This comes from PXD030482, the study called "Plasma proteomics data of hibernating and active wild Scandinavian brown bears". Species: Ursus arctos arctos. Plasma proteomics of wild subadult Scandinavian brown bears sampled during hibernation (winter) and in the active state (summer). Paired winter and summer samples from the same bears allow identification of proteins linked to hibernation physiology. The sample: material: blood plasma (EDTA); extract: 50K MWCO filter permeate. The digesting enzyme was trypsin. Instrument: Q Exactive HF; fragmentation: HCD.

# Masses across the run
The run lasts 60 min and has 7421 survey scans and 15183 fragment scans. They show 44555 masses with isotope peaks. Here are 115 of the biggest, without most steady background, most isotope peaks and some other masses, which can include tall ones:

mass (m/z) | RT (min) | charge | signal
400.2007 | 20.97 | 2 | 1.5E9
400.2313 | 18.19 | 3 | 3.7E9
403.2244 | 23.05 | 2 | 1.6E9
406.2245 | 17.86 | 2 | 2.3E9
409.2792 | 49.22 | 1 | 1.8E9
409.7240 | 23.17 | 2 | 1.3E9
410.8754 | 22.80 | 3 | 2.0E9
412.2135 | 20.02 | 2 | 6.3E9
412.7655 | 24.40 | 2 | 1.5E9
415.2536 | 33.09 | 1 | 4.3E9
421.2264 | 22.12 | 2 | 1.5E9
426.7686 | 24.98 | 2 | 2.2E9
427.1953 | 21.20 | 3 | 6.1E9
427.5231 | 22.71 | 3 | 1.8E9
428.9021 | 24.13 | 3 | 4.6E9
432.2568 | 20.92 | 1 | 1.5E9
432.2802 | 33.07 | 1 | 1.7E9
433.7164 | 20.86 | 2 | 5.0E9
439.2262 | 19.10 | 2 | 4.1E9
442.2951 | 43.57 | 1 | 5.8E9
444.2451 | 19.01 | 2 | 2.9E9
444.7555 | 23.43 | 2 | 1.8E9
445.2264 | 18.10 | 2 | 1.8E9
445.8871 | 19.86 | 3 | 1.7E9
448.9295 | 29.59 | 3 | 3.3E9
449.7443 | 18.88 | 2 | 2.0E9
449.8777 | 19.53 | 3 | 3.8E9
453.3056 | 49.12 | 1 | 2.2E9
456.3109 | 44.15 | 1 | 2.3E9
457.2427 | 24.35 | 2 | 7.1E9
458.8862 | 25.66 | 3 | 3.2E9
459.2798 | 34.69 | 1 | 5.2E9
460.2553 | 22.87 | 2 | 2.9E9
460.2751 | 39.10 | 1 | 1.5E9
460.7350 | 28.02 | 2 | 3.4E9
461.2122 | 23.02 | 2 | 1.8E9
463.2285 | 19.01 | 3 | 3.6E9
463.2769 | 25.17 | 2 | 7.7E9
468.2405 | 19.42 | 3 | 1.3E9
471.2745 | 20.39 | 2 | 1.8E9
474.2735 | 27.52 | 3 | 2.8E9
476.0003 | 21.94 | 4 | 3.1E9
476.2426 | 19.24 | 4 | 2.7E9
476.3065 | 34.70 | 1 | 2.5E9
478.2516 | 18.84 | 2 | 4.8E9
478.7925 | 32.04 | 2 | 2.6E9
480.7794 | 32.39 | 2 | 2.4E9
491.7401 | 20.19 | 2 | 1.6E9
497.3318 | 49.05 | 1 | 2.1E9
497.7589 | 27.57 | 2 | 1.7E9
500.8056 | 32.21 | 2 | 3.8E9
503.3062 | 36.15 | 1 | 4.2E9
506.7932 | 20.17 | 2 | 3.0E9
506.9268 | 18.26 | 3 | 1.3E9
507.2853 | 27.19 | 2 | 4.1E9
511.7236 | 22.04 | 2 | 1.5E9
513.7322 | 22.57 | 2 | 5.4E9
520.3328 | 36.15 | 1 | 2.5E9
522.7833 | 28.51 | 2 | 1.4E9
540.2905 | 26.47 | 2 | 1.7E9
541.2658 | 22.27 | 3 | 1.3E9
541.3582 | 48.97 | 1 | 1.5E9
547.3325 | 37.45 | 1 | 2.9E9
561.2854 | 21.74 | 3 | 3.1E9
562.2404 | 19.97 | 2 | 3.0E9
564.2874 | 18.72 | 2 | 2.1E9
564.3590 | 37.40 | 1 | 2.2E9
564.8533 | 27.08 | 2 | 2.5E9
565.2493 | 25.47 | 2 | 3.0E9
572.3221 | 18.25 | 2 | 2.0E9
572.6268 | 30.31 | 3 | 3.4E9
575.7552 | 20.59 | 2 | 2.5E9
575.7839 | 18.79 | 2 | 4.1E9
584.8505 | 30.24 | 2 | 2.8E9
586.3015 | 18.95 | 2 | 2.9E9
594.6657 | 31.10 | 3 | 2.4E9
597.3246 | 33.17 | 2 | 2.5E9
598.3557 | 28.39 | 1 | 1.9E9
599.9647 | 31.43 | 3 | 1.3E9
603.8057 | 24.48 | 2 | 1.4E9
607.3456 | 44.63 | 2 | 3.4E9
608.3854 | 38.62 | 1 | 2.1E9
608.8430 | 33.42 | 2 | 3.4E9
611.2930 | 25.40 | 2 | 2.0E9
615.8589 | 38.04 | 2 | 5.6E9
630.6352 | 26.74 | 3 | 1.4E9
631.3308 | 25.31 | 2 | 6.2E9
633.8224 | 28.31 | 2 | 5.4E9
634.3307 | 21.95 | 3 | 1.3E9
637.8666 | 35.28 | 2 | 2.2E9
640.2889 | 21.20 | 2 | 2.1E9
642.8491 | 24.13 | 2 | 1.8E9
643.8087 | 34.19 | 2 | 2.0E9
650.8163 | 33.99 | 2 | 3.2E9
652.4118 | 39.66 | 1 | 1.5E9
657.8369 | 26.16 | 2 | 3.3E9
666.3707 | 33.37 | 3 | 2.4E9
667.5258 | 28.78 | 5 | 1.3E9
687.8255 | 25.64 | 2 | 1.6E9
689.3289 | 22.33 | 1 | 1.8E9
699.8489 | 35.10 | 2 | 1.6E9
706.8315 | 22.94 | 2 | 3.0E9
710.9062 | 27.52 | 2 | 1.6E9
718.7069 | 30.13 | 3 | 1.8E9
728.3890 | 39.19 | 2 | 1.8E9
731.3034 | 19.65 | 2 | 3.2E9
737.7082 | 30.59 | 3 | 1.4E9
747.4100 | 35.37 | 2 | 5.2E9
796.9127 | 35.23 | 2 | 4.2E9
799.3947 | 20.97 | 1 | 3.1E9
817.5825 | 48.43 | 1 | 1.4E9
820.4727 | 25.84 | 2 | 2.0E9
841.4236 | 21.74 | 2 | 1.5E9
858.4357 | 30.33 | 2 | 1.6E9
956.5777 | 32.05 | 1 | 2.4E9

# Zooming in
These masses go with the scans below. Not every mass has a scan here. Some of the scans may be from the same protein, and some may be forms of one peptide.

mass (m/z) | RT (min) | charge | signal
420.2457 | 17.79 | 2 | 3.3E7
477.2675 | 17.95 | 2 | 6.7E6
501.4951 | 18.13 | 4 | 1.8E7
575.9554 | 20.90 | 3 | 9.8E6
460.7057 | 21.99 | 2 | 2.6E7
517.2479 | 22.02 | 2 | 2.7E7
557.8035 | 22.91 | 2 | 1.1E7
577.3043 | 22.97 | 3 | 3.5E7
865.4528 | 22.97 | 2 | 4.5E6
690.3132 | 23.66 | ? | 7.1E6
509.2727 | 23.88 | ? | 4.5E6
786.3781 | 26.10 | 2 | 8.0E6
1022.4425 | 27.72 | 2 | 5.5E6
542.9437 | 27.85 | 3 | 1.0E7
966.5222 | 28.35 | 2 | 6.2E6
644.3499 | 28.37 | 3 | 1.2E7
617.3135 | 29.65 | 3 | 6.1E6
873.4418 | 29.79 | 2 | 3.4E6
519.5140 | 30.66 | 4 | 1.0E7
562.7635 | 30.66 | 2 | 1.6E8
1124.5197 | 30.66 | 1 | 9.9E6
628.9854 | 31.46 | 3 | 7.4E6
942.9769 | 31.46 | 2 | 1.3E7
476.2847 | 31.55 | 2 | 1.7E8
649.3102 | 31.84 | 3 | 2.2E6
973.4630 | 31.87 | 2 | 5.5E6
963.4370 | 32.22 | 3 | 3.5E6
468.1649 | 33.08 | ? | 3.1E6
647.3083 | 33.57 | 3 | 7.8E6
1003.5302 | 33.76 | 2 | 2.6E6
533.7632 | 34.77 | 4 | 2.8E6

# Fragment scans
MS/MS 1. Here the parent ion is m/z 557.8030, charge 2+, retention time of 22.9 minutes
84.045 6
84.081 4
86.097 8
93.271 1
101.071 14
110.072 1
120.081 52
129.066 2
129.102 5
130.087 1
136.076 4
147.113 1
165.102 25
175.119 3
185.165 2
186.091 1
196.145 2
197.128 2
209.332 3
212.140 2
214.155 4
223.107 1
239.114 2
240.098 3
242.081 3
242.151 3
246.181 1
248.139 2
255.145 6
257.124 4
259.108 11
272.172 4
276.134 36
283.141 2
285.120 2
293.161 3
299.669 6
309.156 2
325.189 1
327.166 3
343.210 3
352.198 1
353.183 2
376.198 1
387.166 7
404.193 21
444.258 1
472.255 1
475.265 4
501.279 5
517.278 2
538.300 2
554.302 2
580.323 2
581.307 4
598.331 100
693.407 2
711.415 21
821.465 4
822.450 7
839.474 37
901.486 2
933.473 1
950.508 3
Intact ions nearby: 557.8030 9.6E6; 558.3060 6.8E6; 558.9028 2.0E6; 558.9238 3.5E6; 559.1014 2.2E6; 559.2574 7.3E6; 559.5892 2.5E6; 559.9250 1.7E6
Call: FQQLPGTAPR
Probability: 0.99
Annotation: 175.119: y1, 272.172: y2, 343.210: y3, 444.258: y4, 501.279: y5, 598.331: y6, 299.669: y6(2+), 711.415: y7, 839.474: y8, 276.134: b2, 404.193: b3, 517.278: b4, 255.145: y2-NH3, 580.323: y6-H2O, 581.307: y6-NH3, 693.407: y7-H2O, 821.465: y8-H2O, 822.450: y8-NH3, 950.508: y9-NH3, 475.265: y9-H2O(2+), 259.108: b2-NH3, 387.166: b3-NH3, 248.139: a2, 376.198: a3, 214.155: int QL-CO, 242.151: int QL, 257.124: int QQ, 327.166: int PGTA, 84.045: immonium Q-NH3, 86.097: immonium L/I, 101.071: immonium Q, 120.081: immonium F

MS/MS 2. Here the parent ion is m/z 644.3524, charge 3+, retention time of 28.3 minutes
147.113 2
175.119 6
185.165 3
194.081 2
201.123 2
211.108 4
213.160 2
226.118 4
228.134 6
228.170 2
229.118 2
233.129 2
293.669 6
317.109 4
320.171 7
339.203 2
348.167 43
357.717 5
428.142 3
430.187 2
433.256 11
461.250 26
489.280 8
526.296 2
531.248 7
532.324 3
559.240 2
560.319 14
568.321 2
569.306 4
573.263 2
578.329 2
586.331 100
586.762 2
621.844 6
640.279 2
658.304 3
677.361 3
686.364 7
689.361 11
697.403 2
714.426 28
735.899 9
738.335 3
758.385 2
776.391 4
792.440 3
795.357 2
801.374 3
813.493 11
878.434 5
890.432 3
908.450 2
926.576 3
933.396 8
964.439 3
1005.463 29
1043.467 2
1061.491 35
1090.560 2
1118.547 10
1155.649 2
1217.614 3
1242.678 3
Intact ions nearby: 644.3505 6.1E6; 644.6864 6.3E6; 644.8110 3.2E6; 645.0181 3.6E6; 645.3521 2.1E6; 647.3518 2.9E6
Call: LMRVTLVIDVNQC[Carbamidomethyl]LEK
Probability: 0.65
Other possibilities: LMRVTLVIDNVQC[Carbamidomethyl]LEK (confidence 0.15)
The peaks leave doubt about the order of one residue pair.
Annotation, assuming the first: 147.113: y1, 890.432: y7, 1005.463: y8, 1118.547: y9, 1217.614: y10, 201.123: b3(2+), 714.426: b6, 357.717: b6(2+), 813.493: b7, 926.576: b8, 531.248: y4-H2O, 697.403: b6-NH3

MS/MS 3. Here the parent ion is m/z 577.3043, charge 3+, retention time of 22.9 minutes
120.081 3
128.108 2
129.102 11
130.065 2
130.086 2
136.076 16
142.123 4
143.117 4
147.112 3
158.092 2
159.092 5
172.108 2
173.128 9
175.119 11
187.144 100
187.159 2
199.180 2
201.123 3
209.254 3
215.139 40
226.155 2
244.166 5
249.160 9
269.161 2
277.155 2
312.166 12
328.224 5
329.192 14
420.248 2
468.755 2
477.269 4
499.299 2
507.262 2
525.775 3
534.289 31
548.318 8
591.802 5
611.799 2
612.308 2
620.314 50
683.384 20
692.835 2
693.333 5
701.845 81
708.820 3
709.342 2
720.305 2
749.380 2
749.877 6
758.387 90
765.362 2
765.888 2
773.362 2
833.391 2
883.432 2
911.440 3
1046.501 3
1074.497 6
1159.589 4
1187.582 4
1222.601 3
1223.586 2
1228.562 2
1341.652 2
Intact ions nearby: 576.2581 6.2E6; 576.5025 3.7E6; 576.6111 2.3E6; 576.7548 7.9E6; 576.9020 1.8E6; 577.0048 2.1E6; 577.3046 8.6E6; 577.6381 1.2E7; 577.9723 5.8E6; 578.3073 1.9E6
Call: TIIYGDNNRPSGIPGR
Probability: 0.99
Annotation: 175.119: y1, 329.192: y3, 499.299: y5, 683.384: y7, 420.248: y8(2+), 477.269: y9(2+), 534.289: y10(2+), 591.802: y11(2+), 620.314: y12(2+), 701.845: y13(2+), 758.387: y14(2+), 215.139: b2, 328.224: b3, 158.092: y1-NH3, 312.166: y3-NH3, 468.755: y9-NH3(2+), 525.775: y10-NH3(2+), 1222.601: y12-NH3, 611.799: y12-NH3(2+), 693.333: y13-NH3(2+), 749.380: y14-H2O(2+), 187.144: a2, 249.160: int IY-CO, 277.155: int IY, 136.076: immonium Y

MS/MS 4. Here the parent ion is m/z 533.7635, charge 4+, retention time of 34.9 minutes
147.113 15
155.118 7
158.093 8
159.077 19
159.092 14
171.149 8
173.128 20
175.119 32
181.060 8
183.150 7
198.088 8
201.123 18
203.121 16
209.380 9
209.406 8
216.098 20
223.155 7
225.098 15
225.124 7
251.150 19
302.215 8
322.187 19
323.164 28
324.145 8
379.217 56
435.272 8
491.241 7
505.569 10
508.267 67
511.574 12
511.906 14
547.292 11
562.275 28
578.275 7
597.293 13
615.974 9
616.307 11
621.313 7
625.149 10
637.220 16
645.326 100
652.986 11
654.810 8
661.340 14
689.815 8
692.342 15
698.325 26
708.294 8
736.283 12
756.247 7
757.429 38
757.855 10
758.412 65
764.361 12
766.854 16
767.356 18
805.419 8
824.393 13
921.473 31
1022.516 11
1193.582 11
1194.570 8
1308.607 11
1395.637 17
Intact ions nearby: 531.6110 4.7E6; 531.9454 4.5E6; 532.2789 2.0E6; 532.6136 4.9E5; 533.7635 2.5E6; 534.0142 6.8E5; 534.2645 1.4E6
Call: ASQSLLHSN[Deamidated]GNTYLHWFR
Probability: 0.98
Annotation: 175.119: y1, 322.187: y2, 508.267: y3, 645.326: y4, 323.164: y4(2+), 758.412: y5, 921.473: y6, 1022.516: y7, 1193.582: y9, 597.293: y9(2+), 1308.607: y10, 654.810: y10(2+), 1395.637: y11, 698.325: y11(2+), 766.854: y12(2+), 511.574: y12(3+), 615.974: y15(3+), 159.077: b2, 158.093: y1-NH3, 491.241: y3-NH3, 689.815: y11-NH3(2+), 757.855: y12-H2O(2+), 173.128: int SL-CO, 198.088: int SQ-H2O, 201.123: int SL, 216.098: int SQ, 223.155: int LH-CO, 225.098: int HS, 251.150: int LH, 324.145: int HW, 159.092: immonium W, 511.906: y12(3+) iso1, 616.307: y15(3+) iso1, 767.356: y12(2+) iso1

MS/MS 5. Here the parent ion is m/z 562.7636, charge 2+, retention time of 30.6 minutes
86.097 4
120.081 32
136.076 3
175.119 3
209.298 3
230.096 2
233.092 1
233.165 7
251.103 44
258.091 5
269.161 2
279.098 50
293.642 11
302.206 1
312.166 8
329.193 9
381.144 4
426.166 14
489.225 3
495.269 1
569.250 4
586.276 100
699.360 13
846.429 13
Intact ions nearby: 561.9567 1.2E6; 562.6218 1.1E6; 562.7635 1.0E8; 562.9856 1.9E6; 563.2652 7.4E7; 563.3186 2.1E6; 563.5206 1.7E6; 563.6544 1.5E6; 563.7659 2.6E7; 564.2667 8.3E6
Call: DYFIPC[Carbamidomethyl]PGR
Probability: 0.99
Annotation: 175.119: y1, 329.193: y3, 489.225: y4, 586.276: y5, 293.642: y5(2+), 699.360: y6, 846.429: y7, 279.098: b2, 426.166: b3, 312.166: y3-NH3, 569.250: y5-NH3, 251.103: a2, 230.096: int PC[Carbamidomethyl]-CO, 258.091: int PC[Carbamidomethyl], 86.097: immonium L/I, 120.081: immonium F, 136.076: immonium Y

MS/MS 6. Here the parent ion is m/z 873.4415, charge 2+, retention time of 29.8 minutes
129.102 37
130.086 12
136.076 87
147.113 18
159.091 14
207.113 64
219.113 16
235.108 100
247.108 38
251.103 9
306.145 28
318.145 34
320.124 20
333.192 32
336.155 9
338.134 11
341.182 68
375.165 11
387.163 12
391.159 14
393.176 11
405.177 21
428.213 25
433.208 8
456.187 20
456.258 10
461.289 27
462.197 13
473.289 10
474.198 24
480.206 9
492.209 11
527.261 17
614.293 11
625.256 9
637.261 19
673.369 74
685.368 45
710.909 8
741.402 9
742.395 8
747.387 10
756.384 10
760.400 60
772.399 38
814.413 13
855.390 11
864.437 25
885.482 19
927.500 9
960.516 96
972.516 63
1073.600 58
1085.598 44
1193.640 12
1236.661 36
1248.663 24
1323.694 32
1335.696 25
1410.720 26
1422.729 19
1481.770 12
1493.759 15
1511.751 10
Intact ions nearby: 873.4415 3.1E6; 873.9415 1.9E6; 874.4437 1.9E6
Call: YATSSYLSLSPDKWK
Probability: 0.75
Annotation: 147.113: y1, 333.192: y2, 461.289: y3, 673.369: y5, 760.400: y6, 960.516: y8, 1073.600: y9, 1236.661: y10, 1323.694: y11, 1410.720: y12, 756.384: y13(2+), 235.108: b2, 336.155: b3, 129.102: y1-H2O, 130.086: y1-NH3, 742.395: y6-H2O, 1493.759: y13-H2O, 747.387: y13-H2O(2+), 318.145: b3-H2O, 405.177: b4-H2O, 492.209: b5-H2O, 855.390: b8-H2O, 207.113: a2, 864.437: prec-H2O(2+), 251.103: int SY, 320.124: int SSY-H2O, 338.134: int SSY, 341.182: int PDK, 428.213: int SPDK, 527.261: int PDKW, 136.076: immonium Y, 159.091: immonium W

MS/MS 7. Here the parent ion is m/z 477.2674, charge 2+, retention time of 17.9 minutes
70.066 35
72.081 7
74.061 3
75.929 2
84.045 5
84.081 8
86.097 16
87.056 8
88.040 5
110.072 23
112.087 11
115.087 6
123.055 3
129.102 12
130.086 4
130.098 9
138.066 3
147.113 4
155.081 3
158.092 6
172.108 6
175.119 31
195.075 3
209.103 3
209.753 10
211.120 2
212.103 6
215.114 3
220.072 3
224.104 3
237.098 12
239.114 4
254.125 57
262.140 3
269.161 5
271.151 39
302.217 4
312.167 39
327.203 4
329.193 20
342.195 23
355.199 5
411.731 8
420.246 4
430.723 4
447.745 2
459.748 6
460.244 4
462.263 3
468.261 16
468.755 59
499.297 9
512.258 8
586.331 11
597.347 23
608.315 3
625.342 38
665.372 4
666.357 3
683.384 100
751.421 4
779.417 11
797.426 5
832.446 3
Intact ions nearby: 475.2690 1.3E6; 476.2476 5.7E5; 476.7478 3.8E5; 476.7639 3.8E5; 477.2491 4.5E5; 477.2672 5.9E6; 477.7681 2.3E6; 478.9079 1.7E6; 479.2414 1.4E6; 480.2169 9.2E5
Against scan 3, the neutral mass is about 776.37 Da lighter. Recurring here: that scan's y1, y3, y5, y7 and y8(2+).
Call: NRPSGIPGR
Probability: 0.99
Annotation: 175.119: y1, 329.193: y3, 499.297: y5, 586.331: y6, 683.384: y7, 342.195: y7(2+), 420.246: y8(2+), 271.151: b2, 512.258: b5, 625.342: b6, 779.417: b8, 158.092: y1-NH3, 215.114: y2-NH3, 312.167: y3-NH3, 665.372: y7-H2O, 666.357: y7-NH3, 411.731: y8-NH3(2+), 254.125: b2-NH3, 608.315: b6-NH3, 87.056: a1, 597.347: a6, 751.421: a8, 468.261: prec-H2O(2+), 468.755: prec-NH3(2+), 155.081: int PG, 355.199: int PSGI, 70.066: immonium P, 86.097: immonium L/I, 112.087: immonium R-NH3

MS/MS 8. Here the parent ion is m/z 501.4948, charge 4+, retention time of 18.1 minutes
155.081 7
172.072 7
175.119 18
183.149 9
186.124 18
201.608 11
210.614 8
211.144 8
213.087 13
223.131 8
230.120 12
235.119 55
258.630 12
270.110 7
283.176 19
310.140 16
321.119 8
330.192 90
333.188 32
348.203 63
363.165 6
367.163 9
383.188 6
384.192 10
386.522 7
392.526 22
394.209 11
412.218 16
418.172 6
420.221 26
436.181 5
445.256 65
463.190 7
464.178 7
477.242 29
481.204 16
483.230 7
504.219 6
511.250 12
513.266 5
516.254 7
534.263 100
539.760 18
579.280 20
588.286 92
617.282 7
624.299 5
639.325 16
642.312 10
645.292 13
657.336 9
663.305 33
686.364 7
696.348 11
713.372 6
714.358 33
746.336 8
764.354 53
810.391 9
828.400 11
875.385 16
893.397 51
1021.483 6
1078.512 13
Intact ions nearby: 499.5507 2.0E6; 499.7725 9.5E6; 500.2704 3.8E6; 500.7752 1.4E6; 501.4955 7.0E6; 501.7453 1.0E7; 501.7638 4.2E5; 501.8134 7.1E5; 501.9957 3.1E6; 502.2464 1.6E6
Call: HPLPPDGNPGKETEGGSGTR
Probability: 0.99
Annotation: 175.119: y1, 333.188: y3, 420.221: y4, 210.614: y4(2+), 477.242: y5, 534.263: y6, 663.305: y7, 764.354: y8, 893.397: y9, 1021.483: y10, 511.250: y10(2+), 1078.512: y11, 539.760: y11(2+), 588.286: y12(2+), 392.526: y12(3+), 235.119: b2, 348.203: b3, 445.256: b4, 223.131: b4(2+), 657.336: b6, 714.358: b7, 828.400: b8, 201.608: y4-H2O(2+), 230.120: y5-H2O(2+), 516.254: y6-H2O, 258.630: y6-H2O(2+), 645.292: y7-H2O, 746.336: y8-H2O, 875.385: y9-H2O, 579.280: y12-H2O(2+), 330.192: b3-H2O, 639.325: b6-H2O, 696.348: b7-H2O, 810.391: b8-H2O, 483.230: b10-NH3(2+), 686.364: a7, 155.081: int PG, 172.072: int GN, 183.149: int PL-CO, 186.124: int GK, 211.144: int PL, 213.087: int PD, 270.110: int PDG, 283.176: int PGK, 310.140: int PPD, 367.163: int PPDG, 412.218: int PGKE, 481.204: int PPDGN, 513.266: int PGKET, 642.312: int PGKETE

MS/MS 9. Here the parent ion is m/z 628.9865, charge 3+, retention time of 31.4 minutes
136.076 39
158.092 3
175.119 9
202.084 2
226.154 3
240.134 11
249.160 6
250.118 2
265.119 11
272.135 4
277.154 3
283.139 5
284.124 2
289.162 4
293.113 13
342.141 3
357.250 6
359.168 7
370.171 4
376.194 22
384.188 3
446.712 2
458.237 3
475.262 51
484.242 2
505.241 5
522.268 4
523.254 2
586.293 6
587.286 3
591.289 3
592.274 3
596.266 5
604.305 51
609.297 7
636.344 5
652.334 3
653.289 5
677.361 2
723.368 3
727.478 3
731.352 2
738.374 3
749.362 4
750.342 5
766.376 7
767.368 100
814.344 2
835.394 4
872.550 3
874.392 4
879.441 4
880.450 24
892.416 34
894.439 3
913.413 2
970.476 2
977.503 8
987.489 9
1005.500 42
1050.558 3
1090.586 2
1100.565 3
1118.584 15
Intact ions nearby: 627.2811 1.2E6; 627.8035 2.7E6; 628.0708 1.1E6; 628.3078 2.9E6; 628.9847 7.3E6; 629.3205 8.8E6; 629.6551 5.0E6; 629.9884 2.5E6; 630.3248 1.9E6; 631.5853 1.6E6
Call: [Gln->pyro-Glu]-QKPGQSPEGLIYEVSNR
Probability: 0.99
Annotation: 175.119: y1, 289.162: y2, 376.194: y3, 475.262: y4, 604.305: y5, 767.368: y6, 384.188: y6(2+), 880.450: y7, 1050.558: y9, 240.134: b2, 522.268: b5, 609.297: b6, 835.394: b8, 892.416: b9, 446.712: b9(2+), 1005.500: b10, 1118.584: b11, 158.092: y1-NH3, 272.135: y2-NH3, 359.168: y3-NH3, 458.237: y4-NH3, 586.293: y5-H2O, 749.362: y6-H2O, 750.342: y6-NH3, 766.376: y14-NH3(2+), 505.241: b5-NH3, 591.289: b6-H2O, 592.274: b6-NH3, 987.489: b10-H2O, 1100.565: b11-H2O, 977.503: a10, 1090.586: a11, 202.084: int SN, 226.154: int KP, 249.160: int IY-CO, 265.119: int YE-CO, 277.154: int IY, 283.139: int PGQ, 284.124: int PEG, 293.113: int YE, 370.171: int PGQS, 596.266: int PGQSPE, 136.076: immonium Y

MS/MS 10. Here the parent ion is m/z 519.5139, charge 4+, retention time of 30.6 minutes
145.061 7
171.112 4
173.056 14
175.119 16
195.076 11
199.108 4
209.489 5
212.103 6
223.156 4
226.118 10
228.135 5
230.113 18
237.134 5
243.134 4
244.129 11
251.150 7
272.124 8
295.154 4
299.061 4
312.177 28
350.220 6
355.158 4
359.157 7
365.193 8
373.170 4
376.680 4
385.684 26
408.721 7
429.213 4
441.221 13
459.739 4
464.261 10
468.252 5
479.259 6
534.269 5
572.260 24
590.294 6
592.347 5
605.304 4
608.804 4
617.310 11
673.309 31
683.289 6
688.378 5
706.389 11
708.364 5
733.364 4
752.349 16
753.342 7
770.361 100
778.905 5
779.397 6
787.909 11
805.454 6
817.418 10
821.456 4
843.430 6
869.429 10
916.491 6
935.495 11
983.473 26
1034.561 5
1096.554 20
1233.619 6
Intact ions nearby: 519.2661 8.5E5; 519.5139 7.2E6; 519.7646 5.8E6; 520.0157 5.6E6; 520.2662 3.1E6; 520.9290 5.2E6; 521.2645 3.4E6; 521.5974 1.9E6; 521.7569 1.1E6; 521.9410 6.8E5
Call: DGVTQELVHLNVPTMEHR
Probability: 0.75
Annotation: 175.119: y1, 312.177: y2, 441.221: y3, 572.260: y4, 673.309: y5, 770.361: y6, 385.684: y6(2+), 869.429: y7, 983.473: y8, 1096.554: y9, 1233.619: y10, 617.310: y10(2+), 787.909: y13(2+), 173.056: b2, 272.124: b3, 373.170: b4, 295.154: y2-NH3, 752.349: y6-H2O, 376.680: y6-H2O(2+), 778.905: y13-H2O(2+), 779.397: y13-NH3(2+), 843.430: y14-NH3(2+), 355.158: b4-H2O, 145.061: a2, 244.129: a3, 171.112: int PT-CO, 199.108: int PT, 212.103: int TQ-H2O, 223.156: int HL-CO, 228.135: int LN, 230.113: int TQ, 237.134: int VH, 243.134: int EL, 251.150: int HL, 350.220: int LVH, 359.157: int TQE, 365.193: int HLN, 464.261: int VHLN, 479.259: int ELVH

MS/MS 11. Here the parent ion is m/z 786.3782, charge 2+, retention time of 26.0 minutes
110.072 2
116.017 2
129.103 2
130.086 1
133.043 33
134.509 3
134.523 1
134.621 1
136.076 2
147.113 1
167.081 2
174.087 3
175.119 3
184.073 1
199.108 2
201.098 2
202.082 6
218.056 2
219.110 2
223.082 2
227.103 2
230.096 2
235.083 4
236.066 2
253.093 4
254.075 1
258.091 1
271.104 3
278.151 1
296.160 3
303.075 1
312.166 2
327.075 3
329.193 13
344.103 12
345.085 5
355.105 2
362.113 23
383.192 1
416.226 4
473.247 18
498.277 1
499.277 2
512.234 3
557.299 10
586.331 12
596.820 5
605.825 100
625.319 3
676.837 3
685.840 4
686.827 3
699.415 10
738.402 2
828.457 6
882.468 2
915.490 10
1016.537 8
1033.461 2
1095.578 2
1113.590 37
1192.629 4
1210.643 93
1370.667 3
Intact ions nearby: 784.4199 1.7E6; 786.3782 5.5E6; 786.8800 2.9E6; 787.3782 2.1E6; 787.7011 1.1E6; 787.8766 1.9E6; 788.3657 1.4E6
Call: NSC[Carbamidomethyl]PPTSELLGSPGR
Probability: 0.99
Annotation: 175.119: y1, 329.193: y3, 416.226: y4, 473.247: y5, 586.331: y6, 699.415: y7, 828.457: y8, 915.490: y9, 1016.537: y10, 1113.590: y11, 557.299: y11(2+), 1210.643: y12, 605.825: y12(2+), 1370.667: y13, 685.840: y13(2+), 202.082: b2, 362.113: b3, 312.166: y3-NH3, 1095.578: y11-H2O, 1192.629: y12-H2O, 596.820: y12-H2O(2+), 676.837: y13-H2O(2+), 184.073: b2-H2O, 344.103: b3-H2O, 345.085: b3-NH3, 174.087: a2, 199.108: int PT, 230.096: int C[Carbamidomethyl]P-CO, 258.091: int C[Carbamidomethyl]P, 278.151: int PPT-H2O, 296.160: int PPT, 383.192: int PPTS, 512.234: int PPTSE, 625.319: int PPTSEL, 133.043: immonium C(cam)

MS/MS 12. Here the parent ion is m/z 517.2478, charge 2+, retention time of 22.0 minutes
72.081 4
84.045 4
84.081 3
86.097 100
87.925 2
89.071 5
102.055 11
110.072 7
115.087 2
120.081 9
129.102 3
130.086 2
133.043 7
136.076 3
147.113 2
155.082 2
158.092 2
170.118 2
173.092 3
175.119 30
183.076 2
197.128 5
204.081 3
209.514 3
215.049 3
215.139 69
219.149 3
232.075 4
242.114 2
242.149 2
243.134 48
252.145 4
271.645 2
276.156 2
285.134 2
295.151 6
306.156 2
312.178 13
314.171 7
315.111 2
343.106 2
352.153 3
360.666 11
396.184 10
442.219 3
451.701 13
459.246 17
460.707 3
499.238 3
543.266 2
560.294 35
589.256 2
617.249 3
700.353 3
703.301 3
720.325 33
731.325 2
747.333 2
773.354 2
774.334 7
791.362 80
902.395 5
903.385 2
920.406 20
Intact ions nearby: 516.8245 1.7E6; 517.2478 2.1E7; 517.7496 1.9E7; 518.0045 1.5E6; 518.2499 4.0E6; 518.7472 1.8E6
Call: LEAC[Carbamidomethyl]TFHR
Probability: 0.99
Annotation: 175.119: y1, 312.178: y2, 459.246: y3, 560.294: y4, 720.325: y5, 360.666: y5(2+), 791.362: y6, 396.184: y6(2+), 920.406: y7, 460.707: y7(2+), 243.134: b2, 314.171: b3, 158.092: y1-NH3, 295.151: y2-NH3, 442.219: y3-NH3, 543.266: y4-NH3, 271.645: y4-H2O(2+), 703.301: y5-NH3, 352.153: y5-NH3(2+), 773.354: y6-H2O, 774.334: y6-NH3, 902.395: y7-H2O, 903.385: y7-NH3, 451.701: y7-H2O(2+), 215.139: a2, 204.081: int AC[Carbamidomethyl]-CO, 232.075: int AC[Carbamidomethyl], 285.134: int FH, 84.045: immonium E-H2O, 86.097: immonium L/I, 102.055: immonium E, 110.072: immonium H, 120.081: immonium F, 133.043: immonium C(cam)

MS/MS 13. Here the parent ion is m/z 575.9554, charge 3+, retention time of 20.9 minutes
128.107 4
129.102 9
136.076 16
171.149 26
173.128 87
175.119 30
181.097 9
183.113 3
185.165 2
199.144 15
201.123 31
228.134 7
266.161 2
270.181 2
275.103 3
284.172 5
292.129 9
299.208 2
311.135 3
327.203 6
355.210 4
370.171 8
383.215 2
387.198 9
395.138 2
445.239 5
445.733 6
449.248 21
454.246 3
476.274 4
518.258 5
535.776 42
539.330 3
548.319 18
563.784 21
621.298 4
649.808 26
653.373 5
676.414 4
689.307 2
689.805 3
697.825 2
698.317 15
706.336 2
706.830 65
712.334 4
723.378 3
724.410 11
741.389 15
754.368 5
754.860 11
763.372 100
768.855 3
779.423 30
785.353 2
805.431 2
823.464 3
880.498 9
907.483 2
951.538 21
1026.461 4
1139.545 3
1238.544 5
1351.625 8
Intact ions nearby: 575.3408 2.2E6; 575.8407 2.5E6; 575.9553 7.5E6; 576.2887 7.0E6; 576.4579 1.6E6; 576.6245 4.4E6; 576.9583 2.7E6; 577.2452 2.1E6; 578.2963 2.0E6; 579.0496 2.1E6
Call: TVINGDNDRPSGIPDR
Probability: 0.75
Annotation: 175.119: y1, 387.198: y3, 741.389: y7, 449.248: y8(2+), 563.784: y10(2+), 621.298: y11(2+), 649.808: y12(2+), 706.830: y13(2+), 763.372: y14(2+), 201.123: b2, 370.171: y3-NH3, 723.378: y7-H2O, 697.825: y13-H2O(2+), 698.317: y13-NH3(2+), 754.368: y14-H2O(2+), 754.860: y14-NH3(2+), 183.113: b2-H2O, 173.128: a2, 228.134: int IN, 327.203: int VIN

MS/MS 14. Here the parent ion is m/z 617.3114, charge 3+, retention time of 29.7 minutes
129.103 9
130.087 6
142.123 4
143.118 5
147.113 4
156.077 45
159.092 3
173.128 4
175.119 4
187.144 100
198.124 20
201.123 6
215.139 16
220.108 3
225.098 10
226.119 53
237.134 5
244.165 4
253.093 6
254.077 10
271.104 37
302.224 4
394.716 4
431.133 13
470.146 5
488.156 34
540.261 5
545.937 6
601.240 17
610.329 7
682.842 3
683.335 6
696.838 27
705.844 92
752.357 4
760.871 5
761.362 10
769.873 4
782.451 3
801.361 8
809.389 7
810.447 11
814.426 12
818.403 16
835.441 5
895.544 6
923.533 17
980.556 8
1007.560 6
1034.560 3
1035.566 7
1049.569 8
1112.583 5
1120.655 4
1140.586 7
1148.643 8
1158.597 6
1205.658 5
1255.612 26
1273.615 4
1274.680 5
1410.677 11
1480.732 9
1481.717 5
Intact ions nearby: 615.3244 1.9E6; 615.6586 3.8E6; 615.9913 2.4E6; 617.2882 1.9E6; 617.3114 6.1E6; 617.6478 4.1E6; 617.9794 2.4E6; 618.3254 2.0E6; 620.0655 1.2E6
Call: TLPQPQRVESLLGC[Carbamidomethyl]N[Deamidated]H
Probability: 0.99
Annotation: 156.077: y1, 271.104: y2, 431.133: y3, 488.156: y4, 601.240: y5, 801.361: y7, 1410.677: y12, 705.844: y12(2+), 769.873: y13(2+), 818.403: y14(2+), 545.937: y14(3+), 215.139: b2, 1049.569: b9, 253.093: y2-H2O, 254.077: y2-NH3, 470.146: y4-H2O, 696.838: y12-H2O(2+), 760.871: y13-H2O(2+), 761.362: y13-NH3(2+), 809.389: y14-H2O(2+), 187.144: a2, 173.128: int SL-CO, 198.124: int PQ-CO, 201.123: int SL, 226.119: int PQ, 610.329: int PQRVE

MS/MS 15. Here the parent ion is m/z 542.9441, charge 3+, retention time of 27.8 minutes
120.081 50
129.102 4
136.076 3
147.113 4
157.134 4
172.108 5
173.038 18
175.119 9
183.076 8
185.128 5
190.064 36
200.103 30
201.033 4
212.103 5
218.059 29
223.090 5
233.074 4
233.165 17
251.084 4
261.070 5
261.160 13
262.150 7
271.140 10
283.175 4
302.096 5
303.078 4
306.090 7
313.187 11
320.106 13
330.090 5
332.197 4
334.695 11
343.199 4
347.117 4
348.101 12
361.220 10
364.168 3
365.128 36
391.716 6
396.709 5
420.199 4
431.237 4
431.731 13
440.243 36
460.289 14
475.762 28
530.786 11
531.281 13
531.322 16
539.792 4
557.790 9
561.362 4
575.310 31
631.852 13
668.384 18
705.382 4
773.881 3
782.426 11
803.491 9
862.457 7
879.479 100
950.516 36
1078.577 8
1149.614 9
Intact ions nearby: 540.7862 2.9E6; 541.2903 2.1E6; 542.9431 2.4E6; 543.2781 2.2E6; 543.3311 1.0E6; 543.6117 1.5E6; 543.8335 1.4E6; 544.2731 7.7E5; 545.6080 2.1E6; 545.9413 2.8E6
Call: NCFLAQAPNHAVVSR
Probability: 0.99
Annotation: 175.119: y1, 262.150: y2, 361.220: y3, 460.289: y4, 531.322: y5, 668.384: y6, 334.695: y6(2+), 782.426: y7, 391.716: y7(2+), 879.479: y8, 440.243: y8(2+), 950.516: y9, 475.762: y9(2+), 1078.577: y10, 539.792: y10(2+), 1149.614: y11, 575.310: y11(2+), 631.852: y12(2+), 705.382: y13(2+), 218.059: b2, 365.128: b3, 172.108: y3-H2O(2+), 862.457: y8-NH3, 431.237: y8-H2O(2+), 431.731: y8-NH3(2+), 530.786: y10-H2O(2+), 531.281: y10-NH3(2+), 201.033: b2-NH3, 347.117: b3-H2O, 348.101: b3-NH3, 190.064: a2, 157.134: int LA-CO, 185.128: int LA, 200.103: int AQ, 212.103: int PN, 223.090: int CF-CO, 233.165: int FL-CO, 251.084: int CF, 261.160: int FL, 271.140: int AQA, 313.187: int LAQ, 332.197: int FLA, 364.168: int CFL, 420.199: int APNH, 120.081: immonium F

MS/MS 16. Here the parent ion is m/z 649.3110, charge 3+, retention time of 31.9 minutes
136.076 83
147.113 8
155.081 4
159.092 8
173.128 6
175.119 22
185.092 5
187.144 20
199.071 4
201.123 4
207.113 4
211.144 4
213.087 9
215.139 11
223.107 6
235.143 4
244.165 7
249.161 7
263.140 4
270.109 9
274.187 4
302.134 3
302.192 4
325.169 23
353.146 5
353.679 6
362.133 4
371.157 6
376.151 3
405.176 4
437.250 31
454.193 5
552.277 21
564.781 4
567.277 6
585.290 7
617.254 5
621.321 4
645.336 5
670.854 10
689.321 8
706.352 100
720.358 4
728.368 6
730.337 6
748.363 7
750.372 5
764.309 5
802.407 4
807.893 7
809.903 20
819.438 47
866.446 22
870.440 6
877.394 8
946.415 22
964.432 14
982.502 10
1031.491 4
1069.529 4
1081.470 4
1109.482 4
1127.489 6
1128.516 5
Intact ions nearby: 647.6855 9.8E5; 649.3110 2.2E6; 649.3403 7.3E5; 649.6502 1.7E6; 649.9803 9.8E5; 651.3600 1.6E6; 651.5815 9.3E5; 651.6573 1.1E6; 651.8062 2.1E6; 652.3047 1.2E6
Call: LPDGTTYESYLGPDYVR
Probability: 0.99
Annotation: 175.119: y1, 274.187: y2, 437.250: y3, 552.277: y4, 325.169: y5(2+), 706.352: y6, 353.679: y6(2+), 819.438: y7, 982.502: y8, 1069.529: y9, 211.144: b2, 585.290: b6, 877.394: b8, 964.432: b9, 1127.489: b10, 689.321: y6-NH3, 802.407: y7-NH3, 567.277: b6-H2O, 730.337: b7-H2O, 946.415: b9-H2O, 1109.482: b10-H2O, 155.081: int GP, 185.092: int PD-CO, 213.087: int PD, 235.143: int YV-CO, 263.140: int YV, 270.109: int PDG, 371.157: int PDGT, 376.151: int PDY, 136.076: immonium Y

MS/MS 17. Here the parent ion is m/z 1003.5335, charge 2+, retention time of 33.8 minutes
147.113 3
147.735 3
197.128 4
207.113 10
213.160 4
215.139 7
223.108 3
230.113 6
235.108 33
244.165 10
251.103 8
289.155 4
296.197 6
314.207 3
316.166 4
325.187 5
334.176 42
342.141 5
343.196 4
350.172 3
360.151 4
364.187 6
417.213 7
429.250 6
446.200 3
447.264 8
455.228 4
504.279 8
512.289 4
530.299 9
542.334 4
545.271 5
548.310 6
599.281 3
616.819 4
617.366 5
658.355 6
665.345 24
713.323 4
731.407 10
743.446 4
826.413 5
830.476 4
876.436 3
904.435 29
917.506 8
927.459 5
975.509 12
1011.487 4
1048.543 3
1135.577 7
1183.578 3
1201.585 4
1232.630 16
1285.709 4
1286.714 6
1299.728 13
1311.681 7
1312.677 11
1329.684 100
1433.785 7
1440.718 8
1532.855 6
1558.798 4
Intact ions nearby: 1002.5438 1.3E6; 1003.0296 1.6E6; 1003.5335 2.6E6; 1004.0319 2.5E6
Call: unidentified

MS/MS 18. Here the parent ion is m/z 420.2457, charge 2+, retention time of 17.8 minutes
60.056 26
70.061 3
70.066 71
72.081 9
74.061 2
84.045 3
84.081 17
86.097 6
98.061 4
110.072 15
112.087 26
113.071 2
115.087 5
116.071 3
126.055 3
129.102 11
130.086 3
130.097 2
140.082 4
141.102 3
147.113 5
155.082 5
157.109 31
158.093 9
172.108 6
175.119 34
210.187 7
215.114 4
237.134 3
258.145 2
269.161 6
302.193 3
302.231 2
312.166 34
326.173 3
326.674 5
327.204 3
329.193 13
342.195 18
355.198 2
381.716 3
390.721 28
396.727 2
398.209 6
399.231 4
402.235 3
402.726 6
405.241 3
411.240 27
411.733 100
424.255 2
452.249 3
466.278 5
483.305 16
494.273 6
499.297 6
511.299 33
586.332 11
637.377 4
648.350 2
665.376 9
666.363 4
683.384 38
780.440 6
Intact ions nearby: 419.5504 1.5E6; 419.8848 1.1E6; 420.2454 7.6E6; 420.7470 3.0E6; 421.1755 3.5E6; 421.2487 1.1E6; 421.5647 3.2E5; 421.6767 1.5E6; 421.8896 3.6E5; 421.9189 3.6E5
Against scan 7, this peptide measures about 114.04 Da lighter. Recurring here: that scan's y1, y3, y5, y6, y7 and y7(2+). Moved by the same mass: that scan's b6 to 511.299 (b5 here), b8 to 665.376 (b7 here).
Call: RPSGIPGR
Probability: 0.99
Annotation: 175.119: y1, 329.193: y3, 499.297: y5, 586.332: y6, 683.384: y7, 342.195: y7(2+), 511.299: b5, 665.376: b7, 157.109: y1-H2O, 158.093: y1-NH3, 215.114: y2-NH3, 312.166: y3-NH3, 666.363: y7-NH3, 237.134: b2-NH3, 494.273: b5-NH3, 648.350: b7-NH3, 483.305: a5, 637.377: a7, 411.240: prec-H2O(2+), 411.733: prec-NH3(2+), 155.082: int PG, 258.145: int SGI, 355.198: int PSGI, 452.249: int PSGIP, 70.066: immonium P, 86.097: immonium L/I, 112.087: immonium R-NH3

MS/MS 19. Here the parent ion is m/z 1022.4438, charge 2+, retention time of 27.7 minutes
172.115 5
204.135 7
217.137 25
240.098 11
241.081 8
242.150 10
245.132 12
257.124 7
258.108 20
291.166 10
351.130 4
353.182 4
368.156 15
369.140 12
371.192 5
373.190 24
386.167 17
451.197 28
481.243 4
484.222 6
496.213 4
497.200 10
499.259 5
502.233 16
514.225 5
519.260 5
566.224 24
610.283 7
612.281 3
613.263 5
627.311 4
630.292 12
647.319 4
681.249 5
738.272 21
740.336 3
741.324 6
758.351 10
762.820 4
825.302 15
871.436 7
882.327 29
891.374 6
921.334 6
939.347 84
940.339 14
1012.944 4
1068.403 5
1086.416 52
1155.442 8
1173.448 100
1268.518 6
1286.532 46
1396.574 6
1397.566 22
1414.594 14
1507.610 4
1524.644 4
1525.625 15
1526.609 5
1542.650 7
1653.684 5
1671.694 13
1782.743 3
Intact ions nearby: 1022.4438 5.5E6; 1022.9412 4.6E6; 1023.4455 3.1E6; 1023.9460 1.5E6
Call: MLQEQQLSFGGSGN[Deamidated]DC[Carbamidomethyl]SGK
Probability: 0.99
Annotation: 204.135: y2, 291.166: y3, 451.197: y4, 566.224: y5, 681.249: y6, 738.272: y7, 825.302: y8, 882.327: y9, 939.347: y10, 1086.416: y11, 1173.448: y12, 1286.532: y13, 1414.594: y14, 1542.650: y15, 1671.694: y16, 245.132: b2, 373.190: b3, 502.233: b4, 630.292: b5, 758.351: b6, 871.436: b7, 921.334: y10-H2O, 1068.403: y11-H2O, 1155.442: y12-H2O, 1268.518: y13-H2O, 1396.574: y14-H2O, 1397.566: y14-NH3, 1524.644: y15-H2O, 1525.625: y15-NH3, 762.820: y15-H2O(2+), 1653.684: y16-H2O, 891.374: y17-H2O(2+), 484.222: b4-H2O, 612.281: b5-H2O, 613.263: b5-NH3, 740.336: b6-H2O, 741.324: b6-NH3, 217.137: a2, 240.098: int QE-H2O, 242.150: int LQ, 257.124: int QQ, 258.108: int QE, 353.182: int LQE-H2O, 368.156: int QEQ-H2O, 371.192: int LQE, 386.167: int QEQ, 514.225: int QEQQ

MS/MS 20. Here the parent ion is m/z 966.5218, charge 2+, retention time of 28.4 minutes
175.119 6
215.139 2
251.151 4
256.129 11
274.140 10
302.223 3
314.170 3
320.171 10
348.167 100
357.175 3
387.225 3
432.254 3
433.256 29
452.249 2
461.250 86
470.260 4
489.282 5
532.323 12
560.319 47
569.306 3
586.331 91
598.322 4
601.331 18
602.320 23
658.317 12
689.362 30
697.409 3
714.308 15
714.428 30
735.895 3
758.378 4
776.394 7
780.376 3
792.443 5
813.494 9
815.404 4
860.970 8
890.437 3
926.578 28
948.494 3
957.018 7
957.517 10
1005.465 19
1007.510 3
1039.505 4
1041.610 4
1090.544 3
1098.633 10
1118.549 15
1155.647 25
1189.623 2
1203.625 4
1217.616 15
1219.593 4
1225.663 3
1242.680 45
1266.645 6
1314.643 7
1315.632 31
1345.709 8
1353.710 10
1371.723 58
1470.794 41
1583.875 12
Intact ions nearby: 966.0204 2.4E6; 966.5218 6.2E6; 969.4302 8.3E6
Call: LMRVTLVIDVNQC[Carbamidomethyl]LEK via the M+1 peak
Probability: 0.35
Annotation: 890.437: y7, 1005.465: y8, 1118.549: y9, 1217.616: y10, 714.428: b6, 813.494: b7, 926.578: b8, 1041.610: b9, 697.409: b6-NH3, 957.018: prec-H2O(2+), 957.517: prec-NH3(2+)

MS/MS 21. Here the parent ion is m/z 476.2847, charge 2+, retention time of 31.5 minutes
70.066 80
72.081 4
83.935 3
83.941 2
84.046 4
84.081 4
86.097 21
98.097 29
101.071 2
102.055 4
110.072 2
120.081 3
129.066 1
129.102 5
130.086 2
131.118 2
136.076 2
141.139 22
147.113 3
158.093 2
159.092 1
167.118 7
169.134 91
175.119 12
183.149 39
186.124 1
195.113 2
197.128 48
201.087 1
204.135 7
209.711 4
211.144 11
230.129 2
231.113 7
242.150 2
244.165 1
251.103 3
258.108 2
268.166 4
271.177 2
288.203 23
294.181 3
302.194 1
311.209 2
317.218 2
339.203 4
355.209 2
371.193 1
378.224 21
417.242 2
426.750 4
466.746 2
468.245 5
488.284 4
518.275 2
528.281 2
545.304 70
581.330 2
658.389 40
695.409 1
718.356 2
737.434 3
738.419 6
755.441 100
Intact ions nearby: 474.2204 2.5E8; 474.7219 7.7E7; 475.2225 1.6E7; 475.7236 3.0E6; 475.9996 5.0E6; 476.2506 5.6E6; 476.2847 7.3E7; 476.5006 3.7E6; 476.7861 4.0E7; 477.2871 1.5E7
Call: VPPPTSVVR
Probability: 0.90
Annotation: 175.119: y1, 658.389: y6, 755.441: y7, 378.224: y7(2+), 426.750: y8(2+), 197.128: b2, 294.181: b3, 158.093: y1-NH3, 737.434: y7-H2O, 738.419: y7-NH3, 169.134: a2, 167.118: int PP-CO, 195.113: int PP, 581.330: int PPTSVV, 70.066: immonium P, 72.081: immonium V

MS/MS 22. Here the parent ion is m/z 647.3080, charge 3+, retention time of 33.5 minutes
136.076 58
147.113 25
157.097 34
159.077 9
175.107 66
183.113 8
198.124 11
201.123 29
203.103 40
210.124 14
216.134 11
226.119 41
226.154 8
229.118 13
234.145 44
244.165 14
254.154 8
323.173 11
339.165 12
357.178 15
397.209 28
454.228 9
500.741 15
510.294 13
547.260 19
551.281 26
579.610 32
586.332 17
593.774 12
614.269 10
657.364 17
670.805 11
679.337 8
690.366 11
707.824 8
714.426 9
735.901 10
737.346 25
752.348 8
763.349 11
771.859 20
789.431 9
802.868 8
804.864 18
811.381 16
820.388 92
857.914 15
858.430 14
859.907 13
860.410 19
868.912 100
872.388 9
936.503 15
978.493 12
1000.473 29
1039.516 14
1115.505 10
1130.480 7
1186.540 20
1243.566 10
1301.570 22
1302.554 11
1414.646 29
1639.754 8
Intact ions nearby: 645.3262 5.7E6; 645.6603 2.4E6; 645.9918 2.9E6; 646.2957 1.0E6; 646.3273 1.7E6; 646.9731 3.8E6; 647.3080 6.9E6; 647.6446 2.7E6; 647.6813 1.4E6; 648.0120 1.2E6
Call: not identified

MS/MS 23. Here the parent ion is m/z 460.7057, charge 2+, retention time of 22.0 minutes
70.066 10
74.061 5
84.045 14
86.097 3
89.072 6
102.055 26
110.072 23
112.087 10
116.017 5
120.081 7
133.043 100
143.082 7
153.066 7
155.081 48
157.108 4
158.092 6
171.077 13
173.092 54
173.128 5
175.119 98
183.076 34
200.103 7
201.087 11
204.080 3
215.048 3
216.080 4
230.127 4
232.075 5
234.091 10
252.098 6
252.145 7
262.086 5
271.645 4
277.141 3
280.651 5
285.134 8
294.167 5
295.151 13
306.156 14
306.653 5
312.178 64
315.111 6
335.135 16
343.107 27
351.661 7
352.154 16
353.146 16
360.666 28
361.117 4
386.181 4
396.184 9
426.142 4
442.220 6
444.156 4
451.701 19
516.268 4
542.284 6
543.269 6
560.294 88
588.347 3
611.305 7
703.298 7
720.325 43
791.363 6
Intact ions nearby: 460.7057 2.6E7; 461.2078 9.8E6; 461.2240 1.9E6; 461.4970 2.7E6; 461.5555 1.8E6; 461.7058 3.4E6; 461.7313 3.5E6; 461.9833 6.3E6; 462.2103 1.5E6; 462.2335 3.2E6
Relative to scan 12, this peptide measures about 113.08 Da lighter. The two peak together, so the shorter may have broken off the longer in the ion source. Recurring here: scan 12's y1, y2, y4, y5, y5(2+), y6 and y6(2+). Shifted by that mass: scan 12's b3 to 201.087 (b2 here).
Call: EAC[Carbamidomethyl]TFHR
Probability: 0.98
Annotation: 175.119: y1, 312.178: y2, 560.294: y4, 280.651: y4(2+), 720.325: y5, 360.666: y5(2+), 791.363: y6, 396.184: y6(2+), 201.087: b2, 361.117: b3, 157.108: y1-H2O, 158.092: y1-NH3, 294.167: y2-H2O, 295.151: y2-NH3, 442.220: y3-NH3, 542.284: y4-H2O, 543.269: y4-NH3, 271.645: y4-H2O(2+), 703.298: y5-NH3, 351.661: y5-H2O(2+), 352.154: y5-NH3(2+), 183.076: b2-H2O, 343.107: b3-H2O, 444.156: b4-H2O, 102.055: a1, 173.092: a2, 451.701: prec-H2O(2+), 204.080: int AC[Carbamidomethyl]-CO, 232.075: int AC[Carbamidomethyl], 234.091: int C[Carbamidomethyl]T-CO, 262.086: int C[Carbamidomethyl]T, 285.134: int FH, 386.181: int TFH, 74.061: immonium T, 84.045: immonium E-H2O, 110.072: immonium H, 112.087: immonium R-NH3, 120.081: immonium F, 133.043: immonium C(cam)

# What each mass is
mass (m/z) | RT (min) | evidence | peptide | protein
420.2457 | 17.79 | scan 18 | RPSGIPGR | Ig-like domain-containing protein (A0A452R3D9)
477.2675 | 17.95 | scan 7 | NRPSGIPGR | Ig-like domain-containing protein (A0A452R3D9)
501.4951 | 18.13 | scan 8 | HPLPPDGNPGKETEGGSGTR | HPX
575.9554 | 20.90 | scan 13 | TVINGDNDRPSGIPDR (uncertain) | -
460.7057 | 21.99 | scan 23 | EAC[Carbamidomethyl]TFHR | Serotransferrin (A0A452RUE7)
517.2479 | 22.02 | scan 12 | LEAC[Carbamidomethyl]TFHR | Serotransferrin (A0A452RUE7)
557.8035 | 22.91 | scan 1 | FQQLPGTAPR | Ig-like domain-containing protein (A0A452R3D9)
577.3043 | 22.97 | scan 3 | TIIYGDNNRPSGIPGR | Ig-like domain-containing protein (A0A452R3D9)
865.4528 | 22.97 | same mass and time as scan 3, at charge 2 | TIIYGDNNRPSGIPGR | Ig-like domain-containing protein (A0A452R3D9)
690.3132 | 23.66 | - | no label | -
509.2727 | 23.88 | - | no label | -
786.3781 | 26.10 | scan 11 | NSC[Carbamidomethyl]PPTSELLGSPGR | GPX3
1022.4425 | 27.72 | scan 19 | MLQEQQLSFGGSGN[Deamidated]DC[Carbamidomethyl]SGK | Serotransferrin (A0A452RUE7)
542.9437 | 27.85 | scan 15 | NCFLAQAPNHAVVSR | Serotransferrin (A0A452RUE7)
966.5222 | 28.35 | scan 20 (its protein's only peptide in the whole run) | LMRVTLVIDVNQC[Carbamidomethyl]LEK via the M+1 peak (only a guess) | IQGAP2, if the peptide is right (rests on one peptide)
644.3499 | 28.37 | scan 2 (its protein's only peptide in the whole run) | LMRVTLVIDVNQC[Carbamidomethyl]LEK (uncertain) | IQGAP2, if the peptide is right (rests on one peptide)
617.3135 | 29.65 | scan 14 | TLPQPQRVESLLGC[Carbamidomethyl]N[Deamidated]H | HPX
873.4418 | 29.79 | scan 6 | YATSSYLSLSPDKWK (uncertain) | -
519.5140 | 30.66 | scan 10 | DGVTQELVHLNVPTMEHR (uncertain) | -
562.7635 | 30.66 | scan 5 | DYFIPC[Carbamidomethyl]PGR | HPX
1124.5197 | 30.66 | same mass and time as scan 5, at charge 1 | DYFIPC[Carbamidomethyl]PGR | HPX
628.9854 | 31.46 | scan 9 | [Gln->pyro-Glu]-QKPGQSPEGLIYEVSNR | Ig-like domain-containing protein (A0A452TS39)
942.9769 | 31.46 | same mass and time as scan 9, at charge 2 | [Gln->pyro-Glu]-QKPGQSPEGLIYEVSNR | Ig-like domain-containing protein (A0A452TS39)
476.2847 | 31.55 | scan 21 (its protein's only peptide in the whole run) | VPPPTSVVR | KMT2B (rests on one peptide)
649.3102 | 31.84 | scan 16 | LPDGTTYESYLGPDYVR | Serotransferrin (A0A452RUE7)
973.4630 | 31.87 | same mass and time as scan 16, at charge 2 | LPDGTTYESYLGPDYVR | Serotransferrin (A0A452RUE7)
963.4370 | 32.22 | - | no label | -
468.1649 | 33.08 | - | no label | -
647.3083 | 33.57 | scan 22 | no label | -
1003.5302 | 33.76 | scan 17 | no label | -
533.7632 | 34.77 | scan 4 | ASQSLLHSN[Deamidated]GNTYLHWFR | Ig-like domain-containing protein (A0A452TS39)

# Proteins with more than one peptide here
- Scans 1, 3, 7 and 18: 4 peptides of Ig-like domain-containing protein (A0A452R3D9, Ursus americanus). These scans cover residues 37-62 of its 104 residues.
- Scans 4 and 9: 2 peptides of Ig-like domain-containing protein (A0A452TS39, Ursus maritimus). These scans cover residues 45-79 of its 152 residues.
- Scans 5, 8 and 14: 3 peptides of Hemopexin (HPX, A0A452SJY2, Ursus americanus). These scans cover residues 24-43, 228-236 and 449-464 of its 464 residues.
- Scans 12, 15, 16, 19 and 23: 5 peptides of Serotransferrin (TF, A0A452RUE7, Ursus americanus). These scans cover residues 606-620, 630-648, 671-687 and 701-708 of its 709 residues.